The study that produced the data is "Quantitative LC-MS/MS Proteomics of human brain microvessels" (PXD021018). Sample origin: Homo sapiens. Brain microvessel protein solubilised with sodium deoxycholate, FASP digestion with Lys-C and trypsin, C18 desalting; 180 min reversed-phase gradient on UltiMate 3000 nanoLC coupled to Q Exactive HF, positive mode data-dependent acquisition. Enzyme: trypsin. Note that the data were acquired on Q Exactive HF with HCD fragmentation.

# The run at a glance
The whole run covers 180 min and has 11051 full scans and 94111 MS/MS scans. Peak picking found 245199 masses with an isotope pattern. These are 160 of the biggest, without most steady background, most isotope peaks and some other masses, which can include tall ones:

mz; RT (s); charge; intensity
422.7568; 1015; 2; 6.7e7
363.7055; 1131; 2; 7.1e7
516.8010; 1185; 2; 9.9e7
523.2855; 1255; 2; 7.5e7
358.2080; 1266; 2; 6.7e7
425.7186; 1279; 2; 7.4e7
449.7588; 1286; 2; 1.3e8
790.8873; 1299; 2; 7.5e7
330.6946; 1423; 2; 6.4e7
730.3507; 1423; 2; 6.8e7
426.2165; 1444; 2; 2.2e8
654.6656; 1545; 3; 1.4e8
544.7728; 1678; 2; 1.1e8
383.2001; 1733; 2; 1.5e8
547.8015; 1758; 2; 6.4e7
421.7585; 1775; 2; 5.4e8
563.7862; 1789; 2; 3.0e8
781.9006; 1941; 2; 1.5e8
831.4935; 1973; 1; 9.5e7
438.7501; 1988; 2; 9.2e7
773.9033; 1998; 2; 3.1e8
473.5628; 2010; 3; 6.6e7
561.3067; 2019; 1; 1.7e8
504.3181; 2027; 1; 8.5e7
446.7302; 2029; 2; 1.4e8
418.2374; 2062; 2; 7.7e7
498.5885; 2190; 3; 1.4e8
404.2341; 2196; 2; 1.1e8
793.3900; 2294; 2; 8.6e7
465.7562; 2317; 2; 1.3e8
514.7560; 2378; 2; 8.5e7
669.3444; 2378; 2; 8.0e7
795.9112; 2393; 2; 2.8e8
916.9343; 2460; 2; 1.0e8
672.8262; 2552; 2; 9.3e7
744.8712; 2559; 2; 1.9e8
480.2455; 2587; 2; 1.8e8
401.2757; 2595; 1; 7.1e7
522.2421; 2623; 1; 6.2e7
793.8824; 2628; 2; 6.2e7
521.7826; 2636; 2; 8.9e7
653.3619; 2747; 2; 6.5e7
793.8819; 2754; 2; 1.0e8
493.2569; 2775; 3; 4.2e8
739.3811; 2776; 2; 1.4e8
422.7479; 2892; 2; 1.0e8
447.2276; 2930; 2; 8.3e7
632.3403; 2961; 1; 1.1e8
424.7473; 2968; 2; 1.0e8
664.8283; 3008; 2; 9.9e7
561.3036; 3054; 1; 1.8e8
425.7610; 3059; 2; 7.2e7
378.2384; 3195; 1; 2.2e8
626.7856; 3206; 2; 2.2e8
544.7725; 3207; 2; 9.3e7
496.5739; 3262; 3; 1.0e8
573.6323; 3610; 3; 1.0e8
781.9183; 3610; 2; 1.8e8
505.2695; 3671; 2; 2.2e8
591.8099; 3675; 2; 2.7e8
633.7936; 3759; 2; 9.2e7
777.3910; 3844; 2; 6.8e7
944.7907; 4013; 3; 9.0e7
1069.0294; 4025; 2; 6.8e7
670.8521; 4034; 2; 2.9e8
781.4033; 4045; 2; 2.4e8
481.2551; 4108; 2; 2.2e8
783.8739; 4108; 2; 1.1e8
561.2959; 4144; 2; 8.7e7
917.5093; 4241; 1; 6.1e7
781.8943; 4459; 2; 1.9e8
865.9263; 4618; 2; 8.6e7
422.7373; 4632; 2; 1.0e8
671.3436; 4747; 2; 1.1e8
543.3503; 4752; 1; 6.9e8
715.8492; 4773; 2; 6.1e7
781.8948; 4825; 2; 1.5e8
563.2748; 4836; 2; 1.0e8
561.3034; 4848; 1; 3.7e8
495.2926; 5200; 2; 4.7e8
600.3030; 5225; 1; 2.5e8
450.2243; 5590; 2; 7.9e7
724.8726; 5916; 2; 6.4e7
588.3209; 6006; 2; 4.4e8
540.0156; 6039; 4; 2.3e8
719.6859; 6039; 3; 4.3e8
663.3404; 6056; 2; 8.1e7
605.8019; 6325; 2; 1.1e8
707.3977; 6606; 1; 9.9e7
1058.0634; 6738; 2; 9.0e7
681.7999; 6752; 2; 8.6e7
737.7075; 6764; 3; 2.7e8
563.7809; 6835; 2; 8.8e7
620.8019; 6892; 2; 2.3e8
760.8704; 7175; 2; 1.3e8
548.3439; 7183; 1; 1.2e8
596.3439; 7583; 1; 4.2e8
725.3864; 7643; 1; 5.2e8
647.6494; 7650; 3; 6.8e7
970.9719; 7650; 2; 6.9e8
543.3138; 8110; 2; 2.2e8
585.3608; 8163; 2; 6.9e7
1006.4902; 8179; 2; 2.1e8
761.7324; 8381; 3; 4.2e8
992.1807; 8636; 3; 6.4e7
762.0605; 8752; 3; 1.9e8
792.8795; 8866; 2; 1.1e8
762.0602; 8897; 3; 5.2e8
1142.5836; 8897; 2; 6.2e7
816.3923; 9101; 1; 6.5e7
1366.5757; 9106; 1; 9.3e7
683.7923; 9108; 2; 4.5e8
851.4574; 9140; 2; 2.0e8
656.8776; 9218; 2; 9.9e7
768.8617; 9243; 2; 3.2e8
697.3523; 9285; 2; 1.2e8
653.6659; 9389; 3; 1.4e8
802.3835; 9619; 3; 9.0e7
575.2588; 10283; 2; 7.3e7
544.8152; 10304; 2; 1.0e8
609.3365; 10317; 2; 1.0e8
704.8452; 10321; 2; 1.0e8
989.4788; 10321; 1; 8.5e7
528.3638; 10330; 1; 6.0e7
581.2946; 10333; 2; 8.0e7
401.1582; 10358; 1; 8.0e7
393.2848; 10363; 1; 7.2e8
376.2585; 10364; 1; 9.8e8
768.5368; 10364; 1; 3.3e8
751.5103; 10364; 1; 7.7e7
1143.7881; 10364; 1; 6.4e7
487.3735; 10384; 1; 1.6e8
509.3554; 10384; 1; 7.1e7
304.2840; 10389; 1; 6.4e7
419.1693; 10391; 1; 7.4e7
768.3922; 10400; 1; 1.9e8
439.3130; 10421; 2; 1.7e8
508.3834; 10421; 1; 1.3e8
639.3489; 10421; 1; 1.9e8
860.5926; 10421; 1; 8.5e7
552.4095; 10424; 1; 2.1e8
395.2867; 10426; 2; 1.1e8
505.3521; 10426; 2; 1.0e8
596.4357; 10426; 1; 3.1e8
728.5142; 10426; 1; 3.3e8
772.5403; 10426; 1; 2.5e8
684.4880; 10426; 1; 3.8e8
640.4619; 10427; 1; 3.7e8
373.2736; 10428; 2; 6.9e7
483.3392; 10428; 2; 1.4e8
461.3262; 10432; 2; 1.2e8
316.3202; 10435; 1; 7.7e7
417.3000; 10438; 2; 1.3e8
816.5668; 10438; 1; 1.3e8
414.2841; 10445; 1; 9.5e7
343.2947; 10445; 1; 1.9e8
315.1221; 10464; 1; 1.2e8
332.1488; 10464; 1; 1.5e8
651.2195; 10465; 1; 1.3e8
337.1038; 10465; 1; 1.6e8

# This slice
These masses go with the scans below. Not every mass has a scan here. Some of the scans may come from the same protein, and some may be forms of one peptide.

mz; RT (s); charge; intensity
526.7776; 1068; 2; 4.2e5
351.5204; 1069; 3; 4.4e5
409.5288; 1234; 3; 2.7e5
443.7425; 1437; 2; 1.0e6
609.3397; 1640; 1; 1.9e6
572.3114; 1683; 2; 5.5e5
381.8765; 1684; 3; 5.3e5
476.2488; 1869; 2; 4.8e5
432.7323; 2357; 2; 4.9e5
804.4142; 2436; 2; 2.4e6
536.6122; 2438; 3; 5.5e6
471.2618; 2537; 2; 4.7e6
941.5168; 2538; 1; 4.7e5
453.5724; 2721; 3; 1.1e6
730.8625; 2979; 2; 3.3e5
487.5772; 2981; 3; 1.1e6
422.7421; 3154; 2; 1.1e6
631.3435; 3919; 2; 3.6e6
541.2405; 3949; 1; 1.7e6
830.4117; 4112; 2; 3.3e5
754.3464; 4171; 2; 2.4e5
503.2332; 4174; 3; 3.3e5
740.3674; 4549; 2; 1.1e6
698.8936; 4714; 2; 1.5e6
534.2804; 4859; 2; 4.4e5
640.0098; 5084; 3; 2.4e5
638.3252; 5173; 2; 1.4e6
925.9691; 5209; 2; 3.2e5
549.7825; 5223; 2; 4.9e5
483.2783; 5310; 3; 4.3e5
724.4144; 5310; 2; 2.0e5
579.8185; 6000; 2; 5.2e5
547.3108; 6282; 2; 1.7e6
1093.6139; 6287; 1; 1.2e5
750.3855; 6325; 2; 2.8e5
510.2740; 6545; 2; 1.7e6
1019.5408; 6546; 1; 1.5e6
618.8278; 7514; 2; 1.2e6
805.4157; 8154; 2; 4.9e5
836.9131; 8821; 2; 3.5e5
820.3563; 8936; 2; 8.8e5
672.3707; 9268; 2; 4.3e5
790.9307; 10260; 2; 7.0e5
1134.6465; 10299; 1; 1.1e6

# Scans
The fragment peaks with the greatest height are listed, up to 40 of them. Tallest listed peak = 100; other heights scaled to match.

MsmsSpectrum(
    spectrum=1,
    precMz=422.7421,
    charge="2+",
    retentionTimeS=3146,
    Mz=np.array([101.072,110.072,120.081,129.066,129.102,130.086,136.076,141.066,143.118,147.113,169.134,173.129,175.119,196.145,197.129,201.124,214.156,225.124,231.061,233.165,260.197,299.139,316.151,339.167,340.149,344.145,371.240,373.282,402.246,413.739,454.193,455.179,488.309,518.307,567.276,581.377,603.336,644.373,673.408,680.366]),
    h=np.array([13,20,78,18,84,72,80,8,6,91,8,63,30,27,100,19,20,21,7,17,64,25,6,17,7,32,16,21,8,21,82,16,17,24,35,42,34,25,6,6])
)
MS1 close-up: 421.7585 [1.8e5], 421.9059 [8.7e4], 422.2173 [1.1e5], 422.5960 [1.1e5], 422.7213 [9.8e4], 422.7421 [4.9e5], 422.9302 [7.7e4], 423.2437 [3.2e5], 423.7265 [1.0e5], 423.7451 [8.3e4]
Candidate sequences: {"QLDDILK": 0.99}
Protein: Sodium/potassium-transporting ATPase subunit alpha-1 (ATP1A1, P05023)
Peak labels: 101.07 a1 | 129.10 y1-H2O | 130.09 y1-NH3 | 147.11 y1 | 214.16 a2 | 225.12 b2-NH3 | 231.06 DD internal | 260.20 y2 | 339.17 b3-H2O | 340.15 b3-NH3 | 344.15 LDD internal | 373.28 y3 | 413.74 prec-H2O++ | 454.19 b4-H2O | 455.18 b4-NH3 | 488.31 y4 | 567.28 b5-H2O | 603.34 y5 | 680.37 b6-H2O

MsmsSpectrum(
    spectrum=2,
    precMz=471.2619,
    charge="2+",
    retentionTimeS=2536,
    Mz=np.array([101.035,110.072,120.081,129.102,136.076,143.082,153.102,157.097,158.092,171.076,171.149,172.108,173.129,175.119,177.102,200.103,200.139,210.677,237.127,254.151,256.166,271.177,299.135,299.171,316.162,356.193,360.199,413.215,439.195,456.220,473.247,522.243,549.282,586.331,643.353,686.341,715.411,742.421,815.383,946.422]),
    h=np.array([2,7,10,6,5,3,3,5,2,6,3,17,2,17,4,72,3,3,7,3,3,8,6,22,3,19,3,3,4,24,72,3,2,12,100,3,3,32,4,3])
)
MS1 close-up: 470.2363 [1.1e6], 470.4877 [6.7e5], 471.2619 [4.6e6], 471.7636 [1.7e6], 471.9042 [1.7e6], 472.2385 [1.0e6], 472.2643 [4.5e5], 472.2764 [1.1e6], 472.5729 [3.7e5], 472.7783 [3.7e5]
Candidate sequences: none found

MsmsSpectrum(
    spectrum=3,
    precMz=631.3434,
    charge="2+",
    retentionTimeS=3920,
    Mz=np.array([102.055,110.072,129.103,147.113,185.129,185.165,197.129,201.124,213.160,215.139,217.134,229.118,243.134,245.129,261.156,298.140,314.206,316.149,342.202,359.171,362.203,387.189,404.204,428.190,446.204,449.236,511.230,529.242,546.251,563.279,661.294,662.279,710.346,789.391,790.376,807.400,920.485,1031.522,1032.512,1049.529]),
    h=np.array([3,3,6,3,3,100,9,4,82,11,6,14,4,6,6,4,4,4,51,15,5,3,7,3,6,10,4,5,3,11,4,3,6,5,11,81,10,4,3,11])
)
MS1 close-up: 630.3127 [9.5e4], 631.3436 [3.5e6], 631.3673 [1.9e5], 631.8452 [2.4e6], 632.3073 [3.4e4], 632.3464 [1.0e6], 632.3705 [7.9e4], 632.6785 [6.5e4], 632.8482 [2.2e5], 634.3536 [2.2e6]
Candidate sequences: {"IVEIPFNSTNK": 0.99}
Protein: Sodium/potassium-transporting ATPase subunit alpha-1 (ATP1A1, P05023)
Peak labels: 102.06 imm(E) | 129.10 y1-H2O | 147.11 y1 | 185.17 a2 | 201.12 VE-CO internal | 213.16 b2 | 215.14 EI-CO internal | 217.13 PF-CO internal | 229.12 VE internal | 243.13 EI internal | 245.13 PF internal | 261.16 y2 | 314.21 a3 | 342.20 b3 | 359.17 PFN internal | 362.20 y3 | 404.20 y7++ | 446.20 PFNS internal | 449.24 y4 | 546.25 y5-NH3 | 563.28 y5 | 661.29 PFNSTN internal | 710.35 y6 | 789.39 y7-H2O | 790.38 y7-NH3 | 807.40 y7 | 920.49 y8 | 1031.52 y9-H2O | 1049.53 y9

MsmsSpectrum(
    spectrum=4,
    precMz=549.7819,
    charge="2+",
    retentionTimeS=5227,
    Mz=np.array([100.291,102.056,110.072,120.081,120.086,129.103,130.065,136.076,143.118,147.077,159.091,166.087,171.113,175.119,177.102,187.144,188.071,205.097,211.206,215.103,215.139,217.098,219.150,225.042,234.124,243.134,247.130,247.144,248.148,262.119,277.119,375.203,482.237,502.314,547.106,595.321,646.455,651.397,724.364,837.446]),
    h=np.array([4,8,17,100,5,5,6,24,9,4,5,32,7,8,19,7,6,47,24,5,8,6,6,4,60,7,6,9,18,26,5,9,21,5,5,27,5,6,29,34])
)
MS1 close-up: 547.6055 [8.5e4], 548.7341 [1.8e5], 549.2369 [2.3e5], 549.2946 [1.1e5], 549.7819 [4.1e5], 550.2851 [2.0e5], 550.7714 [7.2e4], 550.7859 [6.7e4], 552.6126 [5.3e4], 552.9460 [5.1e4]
Candidate sequences: {"NFLEIGYSR": 0.99}
Protein: Extracellular matrix protein 1 (ECM1, Q16610)
Peak labels: 102.06 imm(E) | 120.08 imm(F) | 136.08 imm(Y) | 143.12 IG-CO internal | 171.11 IG internal | 175.12 y1 | 215.14 LE-CO internal | 234.12 a2 | 243.13 LE internal | 262.12 b2 | 375.20 b3 | 482.24 y4 | 595.32 y5 | 724.36 y6 | 837.45 y7

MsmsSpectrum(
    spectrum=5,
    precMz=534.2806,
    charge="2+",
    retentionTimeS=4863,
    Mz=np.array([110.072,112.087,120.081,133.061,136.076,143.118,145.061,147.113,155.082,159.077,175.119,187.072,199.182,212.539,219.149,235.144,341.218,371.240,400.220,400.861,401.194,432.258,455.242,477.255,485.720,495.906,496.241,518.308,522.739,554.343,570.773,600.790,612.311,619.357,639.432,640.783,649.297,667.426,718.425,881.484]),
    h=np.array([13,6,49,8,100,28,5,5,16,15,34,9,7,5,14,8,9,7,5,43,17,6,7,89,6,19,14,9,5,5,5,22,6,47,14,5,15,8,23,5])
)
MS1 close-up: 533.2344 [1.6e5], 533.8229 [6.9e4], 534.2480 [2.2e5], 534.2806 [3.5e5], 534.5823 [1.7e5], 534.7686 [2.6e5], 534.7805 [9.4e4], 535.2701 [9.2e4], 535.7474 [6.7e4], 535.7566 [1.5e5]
Candidate sequences: {"DAYVTFPVR": 0.99}
Protein: Proteolipid protein 2 (PLP2, Q04941)
Peak labels: 112.09 imm(R-NH3) | 120.08 imm(F) | 136.08 imm(Y) | 159.08 a2 | 175.12 y1 | 187.07 b2 | 371.24 y3 | 518.31 y4 | 619.36 y5 | 718.43 y6 | 881.48 y7

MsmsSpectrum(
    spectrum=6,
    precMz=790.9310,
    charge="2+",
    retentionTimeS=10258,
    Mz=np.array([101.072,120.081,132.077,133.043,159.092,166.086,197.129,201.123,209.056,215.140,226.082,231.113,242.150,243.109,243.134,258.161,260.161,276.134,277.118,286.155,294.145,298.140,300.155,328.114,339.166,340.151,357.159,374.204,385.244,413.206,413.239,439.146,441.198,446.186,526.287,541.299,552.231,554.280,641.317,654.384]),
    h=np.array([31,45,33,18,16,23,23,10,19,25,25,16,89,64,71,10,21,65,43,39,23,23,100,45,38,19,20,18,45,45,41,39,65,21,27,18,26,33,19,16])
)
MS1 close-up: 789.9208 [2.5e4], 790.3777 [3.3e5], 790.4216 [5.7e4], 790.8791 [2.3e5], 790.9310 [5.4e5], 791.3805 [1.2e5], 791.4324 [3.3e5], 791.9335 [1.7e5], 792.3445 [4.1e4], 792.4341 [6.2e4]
Candidate sequences: {"LEGLIQPDDLINQL": 0.85}
Protein: FAS-associated factor 2 (FAF2, Q96CS3)
Peak labels: 101.07 imm(Q) | 215.14 a2 | 242.15 y2-H2O | 243.13 b2 | 260.16 y2 | 300.16 b3 | 328.11 PDD internal | 374.20 y3 | 385.24 a4 | 413.24 b4 | 441.20 PDDL internal | 554.28 PDDLI internal | 654.38 b6

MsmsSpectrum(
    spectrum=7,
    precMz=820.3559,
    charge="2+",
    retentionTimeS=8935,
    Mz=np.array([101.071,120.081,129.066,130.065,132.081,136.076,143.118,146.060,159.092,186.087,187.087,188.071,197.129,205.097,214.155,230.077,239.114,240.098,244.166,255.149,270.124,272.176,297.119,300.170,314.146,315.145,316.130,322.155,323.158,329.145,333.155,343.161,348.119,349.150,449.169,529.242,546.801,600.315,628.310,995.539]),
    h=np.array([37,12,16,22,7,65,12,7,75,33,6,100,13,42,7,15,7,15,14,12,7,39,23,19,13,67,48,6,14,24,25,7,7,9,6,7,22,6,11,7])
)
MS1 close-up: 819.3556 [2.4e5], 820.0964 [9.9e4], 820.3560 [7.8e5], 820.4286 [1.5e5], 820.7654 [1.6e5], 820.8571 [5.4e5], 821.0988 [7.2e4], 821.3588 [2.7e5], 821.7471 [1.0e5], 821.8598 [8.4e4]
Candidate sequences: {"WINDVEDSYGQQW": 0.90}
Protein: Sodium/potassium-transporting ATPase subunit alpha-1 (ATP1A1, P05023)
Peak labels: 101.07 imm(Q) | 136.08 imm(Y) | 159.09 imm(W) | 187.09 y1-H2O | 205.10 y1 | 272.18 a2 | 300.17 b2 | 314.15 GQQ internal | 315.15 y2-H2O | 316.13 y2-NH3 | 329.15 NDV internal | 333.16 y2 | 343.16 IND internal | 349.15 YGQ internal | 529.24 b4 | 600.32 a5 | 628.31 b5

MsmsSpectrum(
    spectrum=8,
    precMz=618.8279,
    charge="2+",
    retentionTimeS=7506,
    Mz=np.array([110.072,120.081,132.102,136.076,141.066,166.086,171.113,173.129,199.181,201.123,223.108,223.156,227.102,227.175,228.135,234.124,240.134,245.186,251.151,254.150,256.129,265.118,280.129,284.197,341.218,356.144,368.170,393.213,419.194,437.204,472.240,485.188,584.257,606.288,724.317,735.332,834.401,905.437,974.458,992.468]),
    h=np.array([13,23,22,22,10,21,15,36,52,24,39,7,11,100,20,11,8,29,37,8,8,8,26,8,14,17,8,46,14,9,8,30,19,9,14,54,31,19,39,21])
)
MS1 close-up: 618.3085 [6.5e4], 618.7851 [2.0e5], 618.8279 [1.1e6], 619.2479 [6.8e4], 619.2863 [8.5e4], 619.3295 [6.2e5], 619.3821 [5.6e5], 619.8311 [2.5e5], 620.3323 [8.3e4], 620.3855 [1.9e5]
Candidate sequences: {"LHPEEEVASLL": 0.99}
Protein: Laminin subunit alpha-1 (LAMA1, P25391)
Peak labels: 110.07 imm(H) | 132.10 y1 | 223.16 a2 | 227.18 y2-H2O | 245.19 y2 | 251.15 b2 | 356.14 PEE internal | 368.17 b6++ | 485.19 PEEE internal | 584.26 PEEEV internal | 606.29 b5 | 735.33 b6 | 834.40 b7 | 905.44 b8 | 974.46 b9-H2O | 992.47 b9

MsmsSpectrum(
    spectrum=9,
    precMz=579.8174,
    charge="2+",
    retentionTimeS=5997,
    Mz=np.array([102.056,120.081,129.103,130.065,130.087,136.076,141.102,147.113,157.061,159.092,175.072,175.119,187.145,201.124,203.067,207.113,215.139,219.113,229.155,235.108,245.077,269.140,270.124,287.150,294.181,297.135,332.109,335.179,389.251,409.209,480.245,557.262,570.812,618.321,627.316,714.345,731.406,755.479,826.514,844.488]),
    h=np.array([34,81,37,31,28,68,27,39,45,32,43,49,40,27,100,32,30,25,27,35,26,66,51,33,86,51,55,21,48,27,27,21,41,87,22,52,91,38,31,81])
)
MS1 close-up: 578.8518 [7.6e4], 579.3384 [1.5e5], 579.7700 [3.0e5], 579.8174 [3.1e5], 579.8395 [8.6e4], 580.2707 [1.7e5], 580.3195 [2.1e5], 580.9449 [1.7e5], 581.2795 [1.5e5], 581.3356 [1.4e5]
Candidate sequences: {"QWLINDTLR": 0.99}
Protein: Tubulin-specific chaperone D (TBCD, Q9BTW9)
Peak labels: 159.09 imm(W) | 175.12 y1 | 287.15 a2 | 297.14 b2-H2O | 389.25 y3 | 570.81 prec-H2O++ | 618.32 y5 | 731.41 y6 | 844.49 y7

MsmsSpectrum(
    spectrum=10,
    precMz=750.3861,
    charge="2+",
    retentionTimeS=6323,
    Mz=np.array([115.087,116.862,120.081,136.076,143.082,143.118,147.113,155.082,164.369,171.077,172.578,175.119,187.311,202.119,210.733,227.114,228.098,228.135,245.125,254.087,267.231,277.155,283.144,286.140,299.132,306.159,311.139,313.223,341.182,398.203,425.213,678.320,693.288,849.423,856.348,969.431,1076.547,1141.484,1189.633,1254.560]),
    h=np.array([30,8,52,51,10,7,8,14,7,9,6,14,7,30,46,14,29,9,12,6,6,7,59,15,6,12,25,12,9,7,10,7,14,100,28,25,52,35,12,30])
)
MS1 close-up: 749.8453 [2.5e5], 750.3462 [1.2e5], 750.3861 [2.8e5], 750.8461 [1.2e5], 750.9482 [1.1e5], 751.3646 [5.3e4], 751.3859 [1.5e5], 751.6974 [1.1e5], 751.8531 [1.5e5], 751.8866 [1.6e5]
Candidate sequences: {"FYLGGLPSQYQAR": 0.75}
Protein: Laminin subunit alpha-1 (LAMA1, P25391), if the peptide is right
Peak labels: 120.08 imm(F) | 136.08 imm(Y) | 175.12 y1 | 228.14 LGG internal | 277.16 YL internal | 283.14 a2 | 311.14 b2 | 425.21 y7++ | 849.42 y7 | 1076.55 y10 | 1189.63 y11

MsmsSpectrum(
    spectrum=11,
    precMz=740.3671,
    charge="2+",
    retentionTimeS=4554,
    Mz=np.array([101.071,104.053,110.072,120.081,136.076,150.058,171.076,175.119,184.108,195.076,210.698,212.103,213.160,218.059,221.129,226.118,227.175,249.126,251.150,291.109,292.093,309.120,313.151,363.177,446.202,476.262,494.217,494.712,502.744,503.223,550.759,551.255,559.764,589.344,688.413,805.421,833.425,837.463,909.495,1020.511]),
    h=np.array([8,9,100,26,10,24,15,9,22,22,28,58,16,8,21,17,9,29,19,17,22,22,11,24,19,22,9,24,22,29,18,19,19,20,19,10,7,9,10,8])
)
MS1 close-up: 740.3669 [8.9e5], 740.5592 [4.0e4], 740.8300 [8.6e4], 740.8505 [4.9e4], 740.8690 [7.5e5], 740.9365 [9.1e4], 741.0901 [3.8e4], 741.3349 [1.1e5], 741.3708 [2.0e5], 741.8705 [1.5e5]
Candidate sequences: {"NPNTSEPQHLLVM": 0.99}
Protein: Sodium/potassium-transporting ATPase subunit alpha-1 (ATP1A1, P05023)
Peak labels: 101.07 imm(Q) | 104.05 imm(M) | 110.07 imm(H) | 150.06 y1 | 184.11 a2 | 195.08 b2-NH3 | 212.10 b2 | 213.16 LV internal | 226.12 PQ internal | 227.18 LL internal | 249.13 y2 | 251.15 HL internal | 309.12 b3-NH3 | 313.15 PNT internal | 363.18 PQH internal | 476.26 PQHL internal | 494.22 b9-H2O++ | 494.71 b9-NH3++ | 503.22 b9++ | 550.76 b10-H2O++ | 551.26 b10-NH3++ | 559.76 b10++ | 589.34 PQHLL internal | 688.41 PQHLLV internal | 837.46 y7

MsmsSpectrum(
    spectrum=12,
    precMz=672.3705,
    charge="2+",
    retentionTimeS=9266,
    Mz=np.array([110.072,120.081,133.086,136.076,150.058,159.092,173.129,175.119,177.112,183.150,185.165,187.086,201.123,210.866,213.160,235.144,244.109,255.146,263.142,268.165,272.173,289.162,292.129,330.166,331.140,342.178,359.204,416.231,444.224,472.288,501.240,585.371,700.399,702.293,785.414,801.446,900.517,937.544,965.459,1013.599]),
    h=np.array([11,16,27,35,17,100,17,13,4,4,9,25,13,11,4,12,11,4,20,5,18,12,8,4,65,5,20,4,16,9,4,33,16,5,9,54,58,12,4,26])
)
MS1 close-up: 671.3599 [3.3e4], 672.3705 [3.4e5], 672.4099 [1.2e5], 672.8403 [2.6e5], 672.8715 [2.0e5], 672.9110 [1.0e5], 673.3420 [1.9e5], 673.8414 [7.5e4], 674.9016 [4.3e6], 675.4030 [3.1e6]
Candidate sequences: {"SGWLVTDLISPR": 0.99}
Protein: Laminin subunit alpha-1 (LAMA1, P25391)
Peak labels: 159.09 imm(W) | 173.13 VT-CO internal | 175.12 y1 | 185.17 LV-CO internal | 201.12 VT internal | 213.16 LV internal | 244.11 GW internal | 255.15 y2-NH3 | 272.17 y2 | 330.17 TDL internal | 331.14 b3 | 342.18 y3-NH3 | 359.20 y3 | 416.23 a4 | 444.22 b4 | 472.29 y4 | 585.37 y5 | 700.40 y6 | 801.45 y7 | 900.52 y8 | 1013.60 y9

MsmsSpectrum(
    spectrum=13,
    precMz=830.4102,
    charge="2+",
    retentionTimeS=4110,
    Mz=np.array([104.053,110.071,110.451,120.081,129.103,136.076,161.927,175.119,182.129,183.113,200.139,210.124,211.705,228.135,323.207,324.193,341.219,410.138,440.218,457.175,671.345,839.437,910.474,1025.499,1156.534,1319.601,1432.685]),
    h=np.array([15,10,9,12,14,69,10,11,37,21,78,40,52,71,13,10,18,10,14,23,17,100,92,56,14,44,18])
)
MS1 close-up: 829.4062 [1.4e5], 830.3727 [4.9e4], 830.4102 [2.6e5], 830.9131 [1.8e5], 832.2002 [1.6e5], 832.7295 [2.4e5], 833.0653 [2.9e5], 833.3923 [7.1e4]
Candidate sequences: {"QVIYMDAPAPENGVR": 0.99}
Protein: Laminin subunit alpha-1 (LAMA1, P25391)
Peak labels: 104.05 imm(M) | 136.08 imm(Y) | 175.12 y1 | 200.14 a2 | 210.12 b2-H2O | 228.14 b2 | 323.21 b3-H2O | 324.19 b3-NH3 | 341.22 b3 | 410.14 YMD internal | 671.35 y6 | 839.44 y8 | 910.47 y9 | 1025.50 y10 | 1156.53 y11 | 1319.60 y12 | 1432.69 y13

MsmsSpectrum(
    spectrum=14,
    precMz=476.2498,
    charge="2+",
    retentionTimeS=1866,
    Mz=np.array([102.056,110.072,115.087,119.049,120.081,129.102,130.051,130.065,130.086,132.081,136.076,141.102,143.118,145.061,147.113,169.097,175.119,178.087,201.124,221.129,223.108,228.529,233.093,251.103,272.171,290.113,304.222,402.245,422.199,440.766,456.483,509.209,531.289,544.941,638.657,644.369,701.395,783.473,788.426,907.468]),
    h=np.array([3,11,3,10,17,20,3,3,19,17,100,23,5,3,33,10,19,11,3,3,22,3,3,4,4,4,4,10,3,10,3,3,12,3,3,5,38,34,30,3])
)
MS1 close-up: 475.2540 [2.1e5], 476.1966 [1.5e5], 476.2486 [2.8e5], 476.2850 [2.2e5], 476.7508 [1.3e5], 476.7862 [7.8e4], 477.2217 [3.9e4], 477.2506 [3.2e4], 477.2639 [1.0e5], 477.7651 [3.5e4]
Candidate sequences: {"YSGLENIR": 0.99}
Protein: Laminin subunit alpha-1 (LAMA1, P25391)
Peak labels: 102.06 imm(E) | 136.08 imm(Y) | 145.06 SG internal | 175.12 y1 | 223.11 a2 | 233.09 b2-H2O | 251.10 b2 | 290.11 b3-H2O | 402.25 y3 | 531.29 y4 | 644.37 y5 | 701.40 y6 | 788.43 y7

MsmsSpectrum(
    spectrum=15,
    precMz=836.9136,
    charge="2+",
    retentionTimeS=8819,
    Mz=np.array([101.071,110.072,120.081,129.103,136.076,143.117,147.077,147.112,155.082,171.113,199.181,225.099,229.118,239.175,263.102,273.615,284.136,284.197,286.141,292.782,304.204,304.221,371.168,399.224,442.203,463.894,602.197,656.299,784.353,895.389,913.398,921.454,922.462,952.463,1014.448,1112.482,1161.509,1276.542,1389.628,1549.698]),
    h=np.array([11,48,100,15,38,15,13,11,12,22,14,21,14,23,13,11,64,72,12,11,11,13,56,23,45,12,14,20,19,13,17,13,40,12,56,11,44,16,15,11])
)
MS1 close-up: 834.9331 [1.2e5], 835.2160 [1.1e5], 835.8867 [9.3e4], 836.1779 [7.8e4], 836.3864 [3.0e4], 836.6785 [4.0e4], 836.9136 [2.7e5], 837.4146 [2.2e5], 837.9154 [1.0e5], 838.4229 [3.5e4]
Candidate sequences: {"LGILDFTEQDVASHQ": 0.99}
Protein: Hematopoietic progenitor cell antigen CD34 (CD34, P28906)
Peak labels: 101.07 imm(Q) | 110.07 imm(H) | 120.08 imm(F) | 143.12 a2 | 147.08 y1 | 171.11 b2 | 225.10 SH internal | 229.12 LD internal | 263.10 DF internal | 284.14 y2 | 284.20 b3 | 286.14 DVA internal | 371.17 y3 | 399.22 GILD internal | 442.20 y4 | 656.30 y6 | 784.35 y7 | 895.39 y8-H2O | 913.40 y8 | 1014.45 y9 | 1161.51 y10 | 1276.54 y11 | 1389.63 y12

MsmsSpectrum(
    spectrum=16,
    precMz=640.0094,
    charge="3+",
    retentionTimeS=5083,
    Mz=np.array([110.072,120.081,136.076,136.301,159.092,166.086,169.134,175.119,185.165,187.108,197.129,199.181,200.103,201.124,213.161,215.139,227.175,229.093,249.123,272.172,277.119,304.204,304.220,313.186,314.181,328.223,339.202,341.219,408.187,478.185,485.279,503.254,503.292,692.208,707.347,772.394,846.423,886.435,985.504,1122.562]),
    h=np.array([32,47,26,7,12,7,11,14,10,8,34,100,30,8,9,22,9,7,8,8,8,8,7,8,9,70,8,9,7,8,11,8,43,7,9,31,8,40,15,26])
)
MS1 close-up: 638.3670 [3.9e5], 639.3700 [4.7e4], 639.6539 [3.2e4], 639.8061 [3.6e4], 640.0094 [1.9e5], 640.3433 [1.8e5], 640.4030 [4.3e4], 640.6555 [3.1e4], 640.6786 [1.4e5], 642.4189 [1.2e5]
Candidate sequences: {"LIGGNIEVHVNPGDGTGLR": 0.90}
Protein: Laminin subunit alpha-1 (LAMA1, P25391)
Peak labels: 110.07 imm(H) | 175.12 y1 | 199.18 a2 | 227.18 b2 | 229.09 GGN internal | 341.22 b4 | 485.28 y5-H2O | 503.29 y5 | 772.39 y8 | 846.42 y17++ | 886.44 y9 | 985.50 y10 | 1122.56 y11

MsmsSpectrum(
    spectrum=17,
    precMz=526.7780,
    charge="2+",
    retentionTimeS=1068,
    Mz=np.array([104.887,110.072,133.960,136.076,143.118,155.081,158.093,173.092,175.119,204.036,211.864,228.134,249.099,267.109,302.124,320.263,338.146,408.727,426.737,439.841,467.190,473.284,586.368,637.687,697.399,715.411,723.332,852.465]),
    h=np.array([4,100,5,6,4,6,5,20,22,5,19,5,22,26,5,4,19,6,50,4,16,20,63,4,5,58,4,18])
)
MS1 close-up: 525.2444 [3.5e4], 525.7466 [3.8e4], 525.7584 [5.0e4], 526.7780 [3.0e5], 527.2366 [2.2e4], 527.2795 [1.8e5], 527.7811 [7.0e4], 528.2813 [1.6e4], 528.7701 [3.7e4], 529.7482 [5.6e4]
Candidate sequences: {"AEHELNLAR": 0.99}
Protein: NADH dehydrogenase [ubiquinone] 1 alpha subcomplex subunit 5 (NDUFA5, Q16718)
Peak labels: 110.07 imm(H) | 158.09 y1-NH3 | 173.09 a2 | 175.12 y1 | 228.13 LN internal | 249.10 EH-H2O internal | 267.11 EH internal | 338.15 b3 | 426.74 y7++ | 467.19 b4 | 473.28 y4 | 586.37 y5 | 697.40 y6-H2O | 715.41 y6 | 852.47 y7

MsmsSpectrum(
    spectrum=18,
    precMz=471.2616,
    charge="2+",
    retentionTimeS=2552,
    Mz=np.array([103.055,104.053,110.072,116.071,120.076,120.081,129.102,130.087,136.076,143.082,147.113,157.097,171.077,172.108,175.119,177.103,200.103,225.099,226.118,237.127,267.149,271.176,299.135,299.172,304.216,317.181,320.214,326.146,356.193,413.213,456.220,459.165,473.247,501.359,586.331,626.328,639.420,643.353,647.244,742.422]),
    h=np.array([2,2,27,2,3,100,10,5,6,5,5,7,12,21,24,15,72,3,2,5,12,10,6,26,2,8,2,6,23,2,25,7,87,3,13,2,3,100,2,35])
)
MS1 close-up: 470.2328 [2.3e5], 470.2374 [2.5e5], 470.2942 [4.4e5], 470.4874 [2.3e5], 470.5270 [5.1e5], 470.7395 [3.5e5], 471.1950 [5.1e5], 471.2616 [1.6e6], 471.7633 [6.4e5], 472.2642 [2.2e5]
Candidate sequences: {"AQVNPERK": 0.95}
Protein: T-complex protein 1 subunit alpha (TCP1, P17987)
Peak labels: 129.10 y1-H2O | 130.09 y1-NH3 | 147.11 y1 | 172.11 a2 | 200.10 b2 | 271.18 a3 | 299.17 b3 | 413.21 b4 | 626.33 y5-NH3 | 643.35 y5 | 742.42 y6

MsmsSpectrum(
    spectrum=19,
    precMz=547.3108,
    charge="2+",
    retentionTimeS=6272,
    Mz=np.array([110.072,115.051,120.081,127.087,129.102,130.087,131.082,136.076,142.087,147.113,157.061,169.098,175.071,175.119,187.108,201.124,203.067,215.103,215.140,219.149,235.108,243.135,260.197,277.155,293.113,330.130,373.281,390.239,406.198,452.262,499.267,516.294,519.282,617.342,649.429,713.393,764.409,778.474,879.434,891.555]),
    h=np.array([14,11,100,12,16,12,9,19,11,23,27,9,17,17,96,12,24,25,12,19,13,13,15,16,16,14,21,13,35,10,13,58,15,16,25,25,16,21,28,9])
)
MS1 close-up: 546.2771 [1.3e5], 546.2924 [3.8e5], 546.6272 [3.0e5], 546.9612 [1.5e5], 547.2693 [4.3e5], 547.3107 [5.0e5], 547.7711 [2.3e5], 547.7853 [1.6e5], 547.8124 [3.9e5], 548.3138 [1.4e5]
Candidate sequences: {"SDIEYILIK": 0.99}
Protein: Laminin subunit alpha-1 (LAMA1, P25391)
Peak labels: 129.10 y1-H2O | 130.09 y1-NH3 | 136.08 imm(Y) | 147.11 y1 | 175.07 a2 | 203.07 b2 | 260.20 y2 | 373.28 y3 | 390.24 YIL internal | 406.20 IEY internal | 519.28 IEYI internal | 649.43 y5 | 778.47 y6 | 891.56 y7

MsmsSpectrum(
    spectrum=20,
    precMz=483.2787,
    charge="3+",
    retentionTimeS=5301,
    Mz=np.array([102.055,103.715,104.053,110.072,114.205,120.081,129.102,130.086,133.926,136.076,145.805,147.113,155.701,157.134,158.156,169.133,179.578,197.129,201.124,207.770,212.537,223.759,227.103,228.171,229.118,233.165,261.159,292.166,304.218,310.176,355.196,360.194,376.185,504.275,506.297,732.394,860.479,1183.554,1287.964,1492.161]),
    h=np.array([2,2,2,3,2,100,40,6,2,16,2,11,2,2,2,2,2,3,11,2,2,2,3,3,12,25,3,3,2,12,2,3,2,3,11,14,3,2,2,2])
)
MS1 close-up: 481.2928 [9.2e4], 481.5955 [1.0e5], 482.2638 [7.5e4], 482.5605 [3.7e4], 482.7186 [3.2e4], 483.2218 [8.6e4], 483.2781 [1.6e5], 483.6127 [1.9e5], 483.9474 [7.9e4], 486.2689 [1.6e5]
Candidate sequences: {"FLDLVKPEPVYK": 0.99}
Protein: Very-long-chain (3R)-3-hydroxyacyl-CoA dehydratase 3 (HACD3, Q9P035)
Peak labels: 102.06 imm(E) | 120.08 imm(F) | 129.10 y1-H2O | 130.09 y1-NH3 | 136.08 imm(Y) | 147.11 y1 | 169.13 PV-CO internal | 197.13 PV internal | 201.12 LD-CO internal | 227.10 PE internal | 228.17 VK internal | 229.12 LD internal | 233.17 a2 | 261.16 b2 | 292.17 y2-H2O | 310.18 y2 | 355.20 KPE internal | 360.19 PVY internal | 376.19 b3 | 506.30 y4 | 732.39 y6 | 860.48 y7

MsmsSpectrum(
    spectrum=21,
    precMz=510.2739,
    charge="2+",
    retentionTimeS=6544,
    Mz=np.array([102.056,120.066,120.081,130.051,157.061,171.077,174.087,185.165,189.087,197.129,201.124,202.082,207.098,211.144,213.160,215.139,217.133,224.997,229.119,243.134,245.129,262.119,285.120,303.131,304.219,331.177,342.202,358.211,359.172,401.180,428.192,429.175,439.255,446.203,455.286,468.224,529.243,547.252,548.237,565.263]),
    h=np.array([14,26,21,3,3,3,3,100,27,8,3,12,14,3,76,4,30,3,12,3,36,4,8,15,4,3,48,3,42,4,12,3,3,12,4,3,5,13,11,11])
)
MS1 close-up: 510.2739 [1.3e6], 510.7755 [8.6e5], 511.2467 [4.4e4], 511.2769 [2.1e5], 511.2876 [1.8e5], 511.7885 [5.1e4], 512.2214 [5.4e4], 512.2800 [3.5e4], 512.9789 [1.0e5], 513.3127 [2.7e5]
Relative to scan 3, this peptide measures about 242.14 Da lighter. The peaks in common include that scan's b2 and b3. Shifted by that mass: scan 3's y3 to 120.07 (y1 here), y4 to 207.10 (y2 here), y7 to 565.26 (y5 here).
Candidate sequences: {"IVEIPFNST": 0.99}
Protein: Sodium/potassium-transporting ATPase subunit alpha-1 (ATP1A1, P05023)
Peak labels: 102.06 y1-H2O | 120.07 y1 | 120.08 imm(F) | 174.09 NS-CO internal | 185.17 a2 | 189.09 y2-H2O | 201.12 VE-CO internal | 202.08 NS internal | 207.10 y2 | 211.14 IP internal | 213.16 b2 | 215.14 EI-CO internal | 217.13 PF-CO internal | 229.12 VE internal | 243.13 EI internal | 245.13 PF internal | 262.12 FN internal | 303.13 y3-H2O | 342.20 b3 | 358.21 IPF internal | 359.17 PFN internal | 439.26 VEIP internal | 446.20 PFNS internal | 455.29 b4 | 547.25 y5-H2O | 548.24 y5-NH3 | 565.26 y5

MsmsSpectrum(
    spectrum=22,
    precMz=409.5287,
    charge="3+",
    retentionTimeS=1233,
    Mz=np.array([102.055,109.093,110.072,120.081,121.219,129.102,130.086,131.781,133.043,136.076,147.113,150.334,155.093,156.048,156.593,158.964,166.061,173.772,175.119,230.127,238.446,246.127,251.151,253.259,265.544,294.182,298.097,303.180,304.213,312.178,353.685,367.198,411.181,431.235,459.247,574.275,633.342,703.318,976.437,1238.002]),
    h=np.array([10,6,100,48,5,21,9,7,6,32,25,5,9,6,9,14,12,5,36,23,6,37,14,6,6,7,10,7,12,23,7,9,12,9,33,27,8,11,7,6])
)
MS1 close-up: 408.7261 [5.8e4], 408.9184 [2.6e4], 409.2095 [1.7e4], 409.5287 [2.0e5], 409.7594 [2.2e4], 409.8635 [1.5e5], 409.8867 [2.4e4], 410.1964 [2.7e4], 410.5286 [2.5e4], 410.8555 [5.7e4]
Candidate sequences: {"IHC(cam)IEDFHR": 0.99}
Protein: Thyroid receptor-interacting protein 6 (TRIP6, Q15654)
Peak labels: 102.06 imm(E) | 110.07 imm(H) | 120.08 imm(F) | 133.04 imm(C(cam)) | 156.59 y2++ | 175.12 y1 | 230.13 y3++ | 251.15 b2 | 298.10 HC(cam) internal | 312.18 y2 | 411.18 b3 | 459.25 y3 | 574.28 y4 | 703.32 y5 | 976.44 y7

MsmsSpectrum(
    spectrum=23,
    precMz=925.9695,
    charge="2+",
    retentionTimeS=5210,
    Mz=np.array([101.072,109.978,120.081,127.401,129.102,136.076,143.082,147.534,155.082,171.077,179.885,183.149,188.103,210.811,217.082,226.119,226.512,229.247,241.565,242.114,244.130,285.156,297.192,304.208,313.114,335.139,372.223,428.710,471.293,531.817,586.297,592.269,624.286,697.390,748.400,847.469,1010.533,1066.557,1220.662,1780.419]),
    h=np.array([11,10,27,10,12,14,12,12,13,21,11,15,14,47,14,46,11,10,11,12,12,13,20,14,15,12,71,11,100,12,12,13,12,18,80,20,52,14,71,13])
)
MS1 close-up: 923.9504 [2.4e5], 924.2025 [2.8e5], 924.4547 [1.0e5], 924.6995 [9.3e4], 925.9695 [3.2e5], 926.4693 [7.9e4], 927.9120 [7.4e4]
Candidate sequences: {"SVDTNNPIYVGGYPAGVK": 0.90}
Protein: Laminin subunit alpha-1 (LAMA1, P25391)
Peak labels: 129.10 y1-H2O | 136.08 imm(Y) | 226.12 PAG internal | 471.29 y5 | 748.40 y8 | 847.47 y9 | 1010.53 y10 | 1220.66 y12

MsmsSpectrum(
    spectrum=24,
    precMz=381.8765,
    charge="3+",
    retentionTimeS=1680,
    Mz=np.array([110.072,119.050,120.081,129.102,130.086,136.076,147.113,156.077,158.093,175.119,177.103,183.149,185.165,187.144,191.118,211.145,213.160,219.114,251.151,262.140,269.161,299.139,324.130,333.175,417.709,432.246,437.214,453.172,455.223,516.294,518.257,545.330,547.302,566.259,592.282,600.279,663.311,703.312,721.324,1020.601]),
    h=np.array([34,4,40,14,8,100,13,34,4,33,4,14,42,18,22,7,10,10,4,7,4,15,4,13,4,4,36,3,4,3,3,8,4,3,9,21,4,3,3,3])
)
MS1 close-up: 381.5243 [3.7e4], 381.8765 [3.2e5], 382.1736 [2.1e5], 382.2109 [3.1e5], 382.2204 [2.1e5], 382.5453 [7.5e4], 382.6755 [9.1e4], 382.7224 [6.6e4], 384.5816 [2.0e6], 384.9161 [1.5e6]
Candidate sequences: {"LVPLEHGEIH": 0.99}
Protein: Laminin subunit alpha-1 (LAMA1, P25391)
Peak labels: 110.07 imm(H) | 156.08 y1 | 185.17 a2 | 213.16 b2 | 219.11 y4-H2O++ | 251.15 y2-H2O | 269.16 y2 | 324.13 EHG internal | 417.71 y7++ | 437.21 y4-H2O | 453.17 EHGE internal | 455.22 y4 | 592.28 y5 | 663.31 PLEHGE internal | 703.31 y6-H2O | 721.32 y6

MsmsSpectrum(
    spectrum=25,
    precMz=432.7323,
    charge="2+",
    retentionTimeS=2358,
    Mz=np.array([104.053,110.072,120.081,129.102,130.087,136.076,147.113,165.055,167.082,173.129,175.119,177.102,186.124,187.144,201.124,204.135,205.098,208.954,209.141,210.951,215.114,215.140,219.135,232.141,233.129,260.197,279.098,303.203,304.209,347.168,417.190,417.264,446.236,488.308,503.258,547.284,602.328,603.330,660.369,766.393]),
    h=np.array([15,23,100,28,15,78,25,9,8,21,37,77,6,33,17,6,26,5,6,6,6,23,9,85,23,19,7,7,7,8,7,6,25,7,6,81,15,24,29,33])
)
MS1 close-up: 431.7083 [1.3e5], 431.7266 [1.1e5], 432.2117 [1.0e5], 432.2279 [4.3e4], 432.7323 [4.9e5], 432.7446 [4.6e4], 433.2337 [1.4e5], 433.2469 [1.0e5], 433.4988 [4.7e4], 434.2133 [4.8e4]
Candidate sequences: {"GFITVDGR": 0.99}
Protein: Laminin subunit alpha-1 (LAMA1, P25391)
Peak labels: 120.08 imm(F) | 173.13 TV-CO internal | 175.12 y1 | 177.10 a2 | 187.14 IT-CO internal | 201.12 TV internal | 205.10 b2 | 215.11 y2-NH3 | 215.14 IT internal | 232.14 y2 | 347.17 y3 | 446.24 y4 | 547.28 y5 | 660.37 y6

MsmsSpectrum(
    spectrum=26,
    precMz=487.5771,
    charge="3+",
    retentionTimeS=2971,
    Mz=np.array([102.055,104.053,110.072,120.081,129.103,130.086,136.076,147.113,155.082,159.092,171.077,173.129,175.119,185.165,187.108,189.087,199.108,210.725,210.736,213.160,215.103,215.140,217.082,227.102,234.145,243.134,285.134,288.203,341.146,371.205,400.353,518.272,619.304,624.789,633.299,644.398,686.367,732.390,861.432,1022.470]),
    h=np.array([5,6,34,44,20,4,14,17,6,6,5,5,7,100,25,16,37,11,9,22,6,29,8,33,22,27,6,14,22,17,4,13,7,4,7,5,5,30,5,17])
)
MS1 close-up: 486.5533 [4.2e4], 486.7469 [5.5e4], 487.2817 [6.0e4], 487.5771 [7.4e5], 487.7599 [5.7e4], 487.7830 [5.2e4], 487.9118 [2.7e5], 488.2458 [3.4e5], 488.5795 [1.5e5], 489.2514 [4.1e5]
Candidate sequences: {"LVPENFQDFHSK": 0.99}
Protein: Laminin subunit alpha-1 (LAMA1, P25391)
Peak labels: 102.06 imm(E) | 110.07 imm(H) | 120.08 imm(F) | 129.10 y1-H2O | 130.09 y1-NH3 | 147.11 y1 | 185.17 a2 | 199.11 PE-CO internal | 213.16 b2 | 227.10 PE internal | 234.15 y2 | 285.13 FH internal | 341.15 PEN internal | 371.21 y3 | 518.27 y4 | 624.79 y10++ | 633.30 y5 | 1022.47 y8

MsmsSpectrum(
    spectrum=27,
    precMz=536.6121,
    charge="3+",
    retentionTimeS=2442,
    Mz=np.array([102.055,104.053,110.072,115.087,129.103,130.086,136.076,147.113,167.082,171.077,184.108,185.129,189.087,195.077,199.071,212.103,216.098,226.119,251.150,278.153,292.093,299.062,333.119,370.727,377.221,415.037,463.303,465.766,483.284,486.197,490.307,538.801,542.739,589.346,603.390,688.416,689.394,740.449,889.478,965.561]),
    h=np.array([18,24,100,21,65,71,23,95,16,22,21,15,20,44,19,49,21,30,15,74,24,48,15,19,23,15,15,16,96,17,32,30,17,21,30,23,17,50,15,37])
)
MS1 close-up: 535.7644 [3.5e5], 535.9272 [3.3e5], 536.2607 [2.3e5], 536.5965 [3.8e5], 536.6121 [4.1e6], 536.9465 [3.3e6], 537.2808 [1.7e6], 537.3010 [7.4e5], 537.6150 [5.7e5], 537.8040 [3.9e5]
Compared with scan 11, the neutral mass is about 128.09 Da heavier. The peaks in common include that scan's b2. Shifted by that mass: scan 11's y1 to 278.15 (y2 here), y2 to 377.22 (y3 here), y7 to 965.56 (y8 here).
Candidate sequences: {"NPNTSEPQHLLVMK": 0.99}
Protein: Sodium/potassium-transporting ATPase subunit alpha-1 (ATP1A1, P05023)
Peak labels: 102.06 imm(E) | 104.05 imm(M) | 110.07 imm(H) | 129.10 y1-H2O | 130.09 y1-NH3 | 147.11 y1 | 171.08 TS-H2O internal | 184.11 a2 | 189.09 TS internal | 195.08 b2-NH3 | 212.10 b2 | 216.10 NT internal | 226.12 PQ internal | 251.15 HL internal | 278.15 y2 | 370.73 y6++ | 377.22 y3 | 463.30 HLLV internal | 483.28 y8++ | 490.31 y4 | 538.80 y9-H2O++ | 589.35 PQHLL internal | 603.39 y5 | 688.42 PQHLLV internal | 740.45 y6 | 965.56 y8

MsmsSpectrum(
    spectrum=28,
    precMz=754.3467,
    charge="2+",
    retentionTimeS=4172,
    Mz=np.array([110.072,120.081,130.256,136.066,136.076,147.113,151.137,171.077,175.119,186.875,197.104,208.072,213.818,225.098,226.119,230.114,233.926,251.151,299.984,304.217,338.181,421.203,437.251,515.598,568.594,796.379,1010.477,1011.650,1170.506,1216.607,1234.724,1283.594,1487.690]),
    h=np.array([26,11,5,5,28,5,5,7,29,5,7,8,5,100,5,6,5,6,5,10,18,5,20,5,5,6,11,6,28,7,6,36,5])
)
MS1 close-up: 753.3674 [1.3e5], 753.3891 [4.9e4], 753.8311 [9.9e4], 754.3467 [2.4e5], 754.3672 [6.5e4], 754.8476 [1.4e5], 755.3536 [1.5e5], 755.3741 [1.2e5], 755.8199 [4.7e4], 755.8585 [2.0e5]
Candidate sequences: {"SHLC(cam)SELEDYVR": 0.90}
Protein: Laminin subunit alpha-1 (LAMA1, P25391)
Peak labels: 110.07 imm(H) | 136.08 imm(Y) | 175.12 y1 | 197.10 a2 | 225.10 b2 | 251.15 HL internal | 338.18 b3 | 437.25 y3 | 1010.48 y8 | 1170.51 y9 | 1283.59 y10

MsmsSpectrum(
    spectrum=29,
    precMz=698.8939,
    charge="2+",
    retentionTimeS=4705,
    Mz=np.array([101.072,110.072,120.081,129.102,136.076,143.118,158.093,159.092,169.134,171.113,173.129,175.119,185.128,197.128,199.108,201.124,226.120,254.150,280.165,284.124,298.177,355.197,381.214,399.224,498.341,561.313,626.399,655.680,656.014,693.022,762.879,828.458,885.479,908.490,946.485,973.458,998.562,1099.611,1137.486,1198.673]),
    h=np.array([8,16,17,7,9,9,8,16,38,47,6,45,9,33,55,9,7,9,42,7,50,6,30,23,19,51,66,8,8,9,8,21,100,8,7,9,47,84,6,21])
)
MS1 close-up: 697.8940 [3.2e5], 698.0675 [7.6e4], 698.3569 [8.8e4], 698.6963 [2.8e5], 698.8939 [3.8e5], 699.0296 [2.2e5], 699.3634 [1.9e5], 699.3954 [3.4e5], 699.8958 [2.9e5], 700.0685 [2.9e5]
Candidate sequences: {"TPVTLGSDQPLLR": 0.99}
Protein: Laminin subunit alpha-1 (LAMA1, P25391)
Peak labels: 101.07 imm(Q) | 158.09 y1-NH3 | 169.13 PV-CO internal | 171.11 a2 | 173.13 VT-CO internal | 175.12 y1 | 197.13 PV internal | 199.11 b2 | 201.12 VT internal | 226.12 QP internal | 280.17 b3-H2O | 298.18 b3 | 381.21 b4-H2O | 399.22 b4 | 498.34 y4 | 626.40 y5 | 828.46 y7 | 885.48 y8 | 998.56 y9 | 1099.61 y10 | 1198.67 y11

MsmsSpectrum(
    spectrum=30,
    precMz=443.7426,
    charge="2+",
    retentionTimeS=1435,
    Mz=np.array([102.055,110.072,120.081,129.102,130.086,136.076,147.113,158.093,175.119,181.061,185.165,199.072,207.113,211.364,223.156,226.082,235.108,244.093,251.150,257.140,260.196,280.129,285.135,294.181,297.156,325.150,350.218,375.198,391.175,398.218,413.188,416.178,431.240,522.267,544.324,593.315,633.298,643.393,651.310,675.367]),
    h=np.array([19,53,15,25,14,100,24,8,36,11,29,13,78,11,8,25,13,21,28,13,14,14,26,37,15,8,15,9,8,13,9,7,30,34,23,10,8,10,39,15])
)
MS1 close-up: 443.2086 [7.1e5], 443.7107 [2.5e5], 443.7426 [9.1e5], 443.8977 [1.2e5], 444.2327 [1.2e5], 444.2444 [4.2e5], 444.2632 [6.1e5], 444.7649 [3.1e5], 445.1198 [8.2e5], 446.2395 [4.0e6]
Candidate sequences: {"ENVLHFK": 0.99}
Protein: Very-long-chain (3R)-3-hydroxyacyl-CoA dehydratase 3 (HACD3, Q9P035)
Peak labels: 102.06 a1 | 110.07 imm(H) | 120.08 imm(F) | 129.10 y1-H2O | 130.09 y1-NH3 | 147.11 y1 | 226.08 b2-H2O | 244.09 b2 | 294.18 y2 | 297.16 b5++ | 325.15 b3-H2O | 350.22 VLH internal | 398.22 LHF internal | 431.24 y3 | 544.32 y4 | 643.39 y5

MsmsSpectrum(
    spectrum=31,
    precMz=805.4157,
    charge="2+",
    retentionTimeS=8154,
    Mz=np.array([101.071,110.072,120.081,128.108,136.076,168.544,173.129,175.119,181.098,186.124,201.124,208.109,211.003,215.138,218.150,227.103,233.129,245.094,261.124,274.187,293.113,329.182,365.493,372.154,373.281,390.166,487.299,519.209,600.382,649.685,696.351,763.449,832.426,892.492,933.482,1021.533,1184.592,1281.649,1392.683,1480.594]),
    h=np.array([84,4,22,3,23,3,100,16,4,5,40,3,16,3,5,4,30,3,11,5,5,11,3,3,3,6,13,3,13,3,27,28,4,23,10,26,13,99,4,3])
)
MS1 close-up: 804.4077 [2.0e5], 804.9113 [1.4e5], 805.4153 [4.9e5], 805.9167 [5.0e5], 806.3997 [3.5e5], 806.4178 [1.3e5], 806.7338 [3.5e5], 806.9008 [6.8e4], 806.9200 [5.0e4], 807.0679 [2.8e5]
Candidate sequences: {"SLQPYEEYLNVVR": 0.99}
Protein: Laminin subunit alpha-1 (LAMA1, P25391)
Peak labels: 101.07 imm(Q) | 136.08 imm(Y) | 173.13 a2 | 175.12 y1 | 201.12 b2 | 233.13 PY-CO internal | 261.12 PY internal | 274.19 y2 | 293.11 YE internal | 329.18 b3 | 372.15 PYE-H2O internal | 390.17 PYE internal | 487.30 y4 | 519.21 PYEE internal | 600.38 y5 | 696.35 y11-H2O++ | 763.45 y6 | 892.49 y7 | 1021.53 y8 | 1184.59 y9 | 1281.65 y10 | 1392.68 y11-NH3

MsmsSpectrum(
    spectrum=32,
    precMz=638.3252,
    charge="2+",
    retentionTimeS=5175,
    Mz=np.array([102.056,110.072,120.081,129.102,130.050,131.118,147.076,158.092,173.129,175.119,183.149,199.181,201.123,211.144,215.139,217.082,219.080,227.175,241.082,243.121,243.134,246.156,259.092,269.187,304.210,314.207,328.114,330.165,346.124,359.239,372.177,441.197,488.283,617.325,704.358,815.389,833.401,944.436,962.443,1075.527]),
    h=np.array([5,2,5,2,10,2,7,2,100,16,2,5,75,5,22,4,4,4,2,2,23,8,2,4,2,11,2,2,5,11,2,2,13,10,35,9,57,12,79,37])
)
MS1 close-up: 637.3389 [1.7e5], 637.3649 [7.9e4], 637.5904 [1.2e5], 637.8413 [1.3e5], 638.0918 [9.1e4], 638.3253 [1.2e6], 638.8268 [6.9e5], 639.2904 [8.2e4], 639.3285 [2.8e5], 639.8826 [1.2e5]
Candidate sequences: {"SLIEESEELAR": 0.99}
Protein: Laminin subunit alpha-1 (LAMA1, P25391)
Peak labels: 102.06 imm(E) | 158.09 y1-NH3 | 173.13 a2 | 175.12 y1 | 199.18 LI-CO internal | 201.12 b2 | 215.14 IE-CO internal | 217.08 ES internal | 227.18 LI internal | 241.08 EE-H2O internal | 243.13 IE internal | 246.16 y2 | 259.09 EE internal | 314.21 b3 | 328.11 EES-H2O internal | 346.12 EES internal | 359.24 y3 | 372.18 IEE internal | 488.28 y4 | 617.33 y5 | 704.36 y6 | 815.39 y7-H2O | 833.40 y7 | 944.44 y8-H2O | 962.44 y8 | 1075.53 y9

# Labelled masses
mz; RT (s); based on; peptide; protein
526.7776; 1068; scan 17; AEHELNLAR; NDUFA5
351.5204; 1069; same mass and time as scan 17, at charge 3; AEHELNLAR; NDUFA5
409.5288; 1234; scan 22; IHC(cam)IEDFHR; TRIP6
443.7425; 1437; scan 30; ENVLHFK; HACD3
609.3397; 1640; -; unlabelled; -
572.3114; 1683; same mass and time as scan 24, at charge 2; LVPLEHGEIH; LAMA1
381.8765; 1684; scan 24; LVPLEHGEIH; LAMA1
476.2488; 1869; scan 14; YSGLENIR; LAMA1
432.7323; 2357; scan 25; GFITVDGR; LAMA1
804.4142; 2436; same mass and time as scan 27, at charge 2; NPNTSEPQHLLVMK; ATP1A1
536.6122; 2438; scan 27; NPNTSEPQHLLVMK; ATP1A1
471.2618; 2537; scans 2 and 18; AQVNPERK; TCP1
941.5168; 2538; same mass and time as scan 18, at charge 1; AQVNPERK; TCP1
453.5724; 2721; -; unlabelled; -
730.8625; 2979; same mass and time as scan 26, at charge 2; LVPENFQDFHSK; LAMA1
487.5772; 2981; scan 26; LVPENFQDFHSK; LAMA1
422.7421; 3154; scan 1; QLDDILK; ATP1A1
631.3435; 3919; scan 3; IVEIPFNSTNK; ATP1A1
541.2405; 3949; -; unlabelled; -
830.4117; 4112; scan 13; QVIYMDAPAPENGVR; LAMA1
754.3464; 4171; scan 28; SHLC(cam)SELEDYVR; LAMA1
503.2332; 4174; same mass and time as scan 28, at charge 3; SHLC(cam)SELEDYVR; LAMA1
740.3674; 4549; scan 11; NPNTSEPQHLLVM; ATP1A1
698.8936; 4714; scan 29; TPVTLGSDQPLLR; LAMA1
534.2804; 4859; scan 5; DAYVTFPVR; PLP2
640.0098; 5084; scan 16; LIGGNIEVHVNPGDGTGLR; LAMA1
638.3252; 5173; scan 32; SLIEESEELAR; LAMA1
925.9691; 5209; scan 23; SVDTNNPIYVGGYPAGVK; LAMA1
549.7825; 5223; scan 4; NFLEIGYSR; ECM1
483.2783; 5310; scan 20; FLDLVKPEPVYK; HACD3
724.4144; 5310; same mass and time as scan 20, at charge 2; FLDLVKPEPVYK; HACD3
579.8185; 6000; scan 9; QWLINDTLR; TBCD
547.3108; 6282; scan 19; SDIEYILIK; LAMA1
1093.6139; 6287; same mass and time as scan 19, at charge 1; SDIEYILIK; LAMA1
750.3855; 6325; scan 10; FYLGGLPSQYQAR (uncertain); LAMA1, if the peptide is right
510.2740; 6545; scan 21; IVEIPFNST; ATP1A1
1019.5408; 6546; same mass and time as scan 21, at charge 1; IVEIPFNST; ATP1A1
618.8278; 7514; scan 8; LHPEEEVASLL; LAMA1
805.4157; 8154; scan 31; SLQPYEEYLNVVR; LAMA1
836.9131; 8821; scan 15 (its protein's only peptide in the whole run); LGILDFTEQDVASHQ; CD34 (rests on one peptide)
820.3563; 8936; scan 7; WINDVEDSYGQQW; ATP1A1
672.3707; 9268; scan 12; SGWLVTDLISPR; LAMA1
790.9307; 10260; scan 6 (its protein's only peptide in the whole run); LEGLIQPDDLINQL; FAF2 (rests on one peptide)
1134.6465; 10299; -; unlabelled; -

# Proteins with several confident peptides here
- Scans 1, 3, 7, 11, 21 and 27: 6 peptides of Sodium/potassium-transporting ATPase subunit alpha-1 (ATP1A1, P05023). These scans cover residues 477-487, 495-508, 677-683 and 894-906 of its 1023 residues.
- Scans 8, 12, 13, 14, 16, 19, 23, 24, 25, 26, 28, 29, 31 and 32: 14 peptides of Laminin subunit alpha-1 (LAMA1, P25391). These scans cover residues 189-198, 526-537, 627-651, 1156-1180, 1268-1282, 1315-1323, 1349-1359, 1886-1893, 1911-1921, 2549-2567, 2809-2816 and 3009-3026 of its 3075 residues. Scan 10 may belong here too.
- Scans 20 and 30: 2 peptides of Very-long-chain (3R)-3-hydroxyacyl-CoA dehydratase 3 (HACD3, Q9P035). These scans cover residues 37-43 and 61-72 of its 362 residues.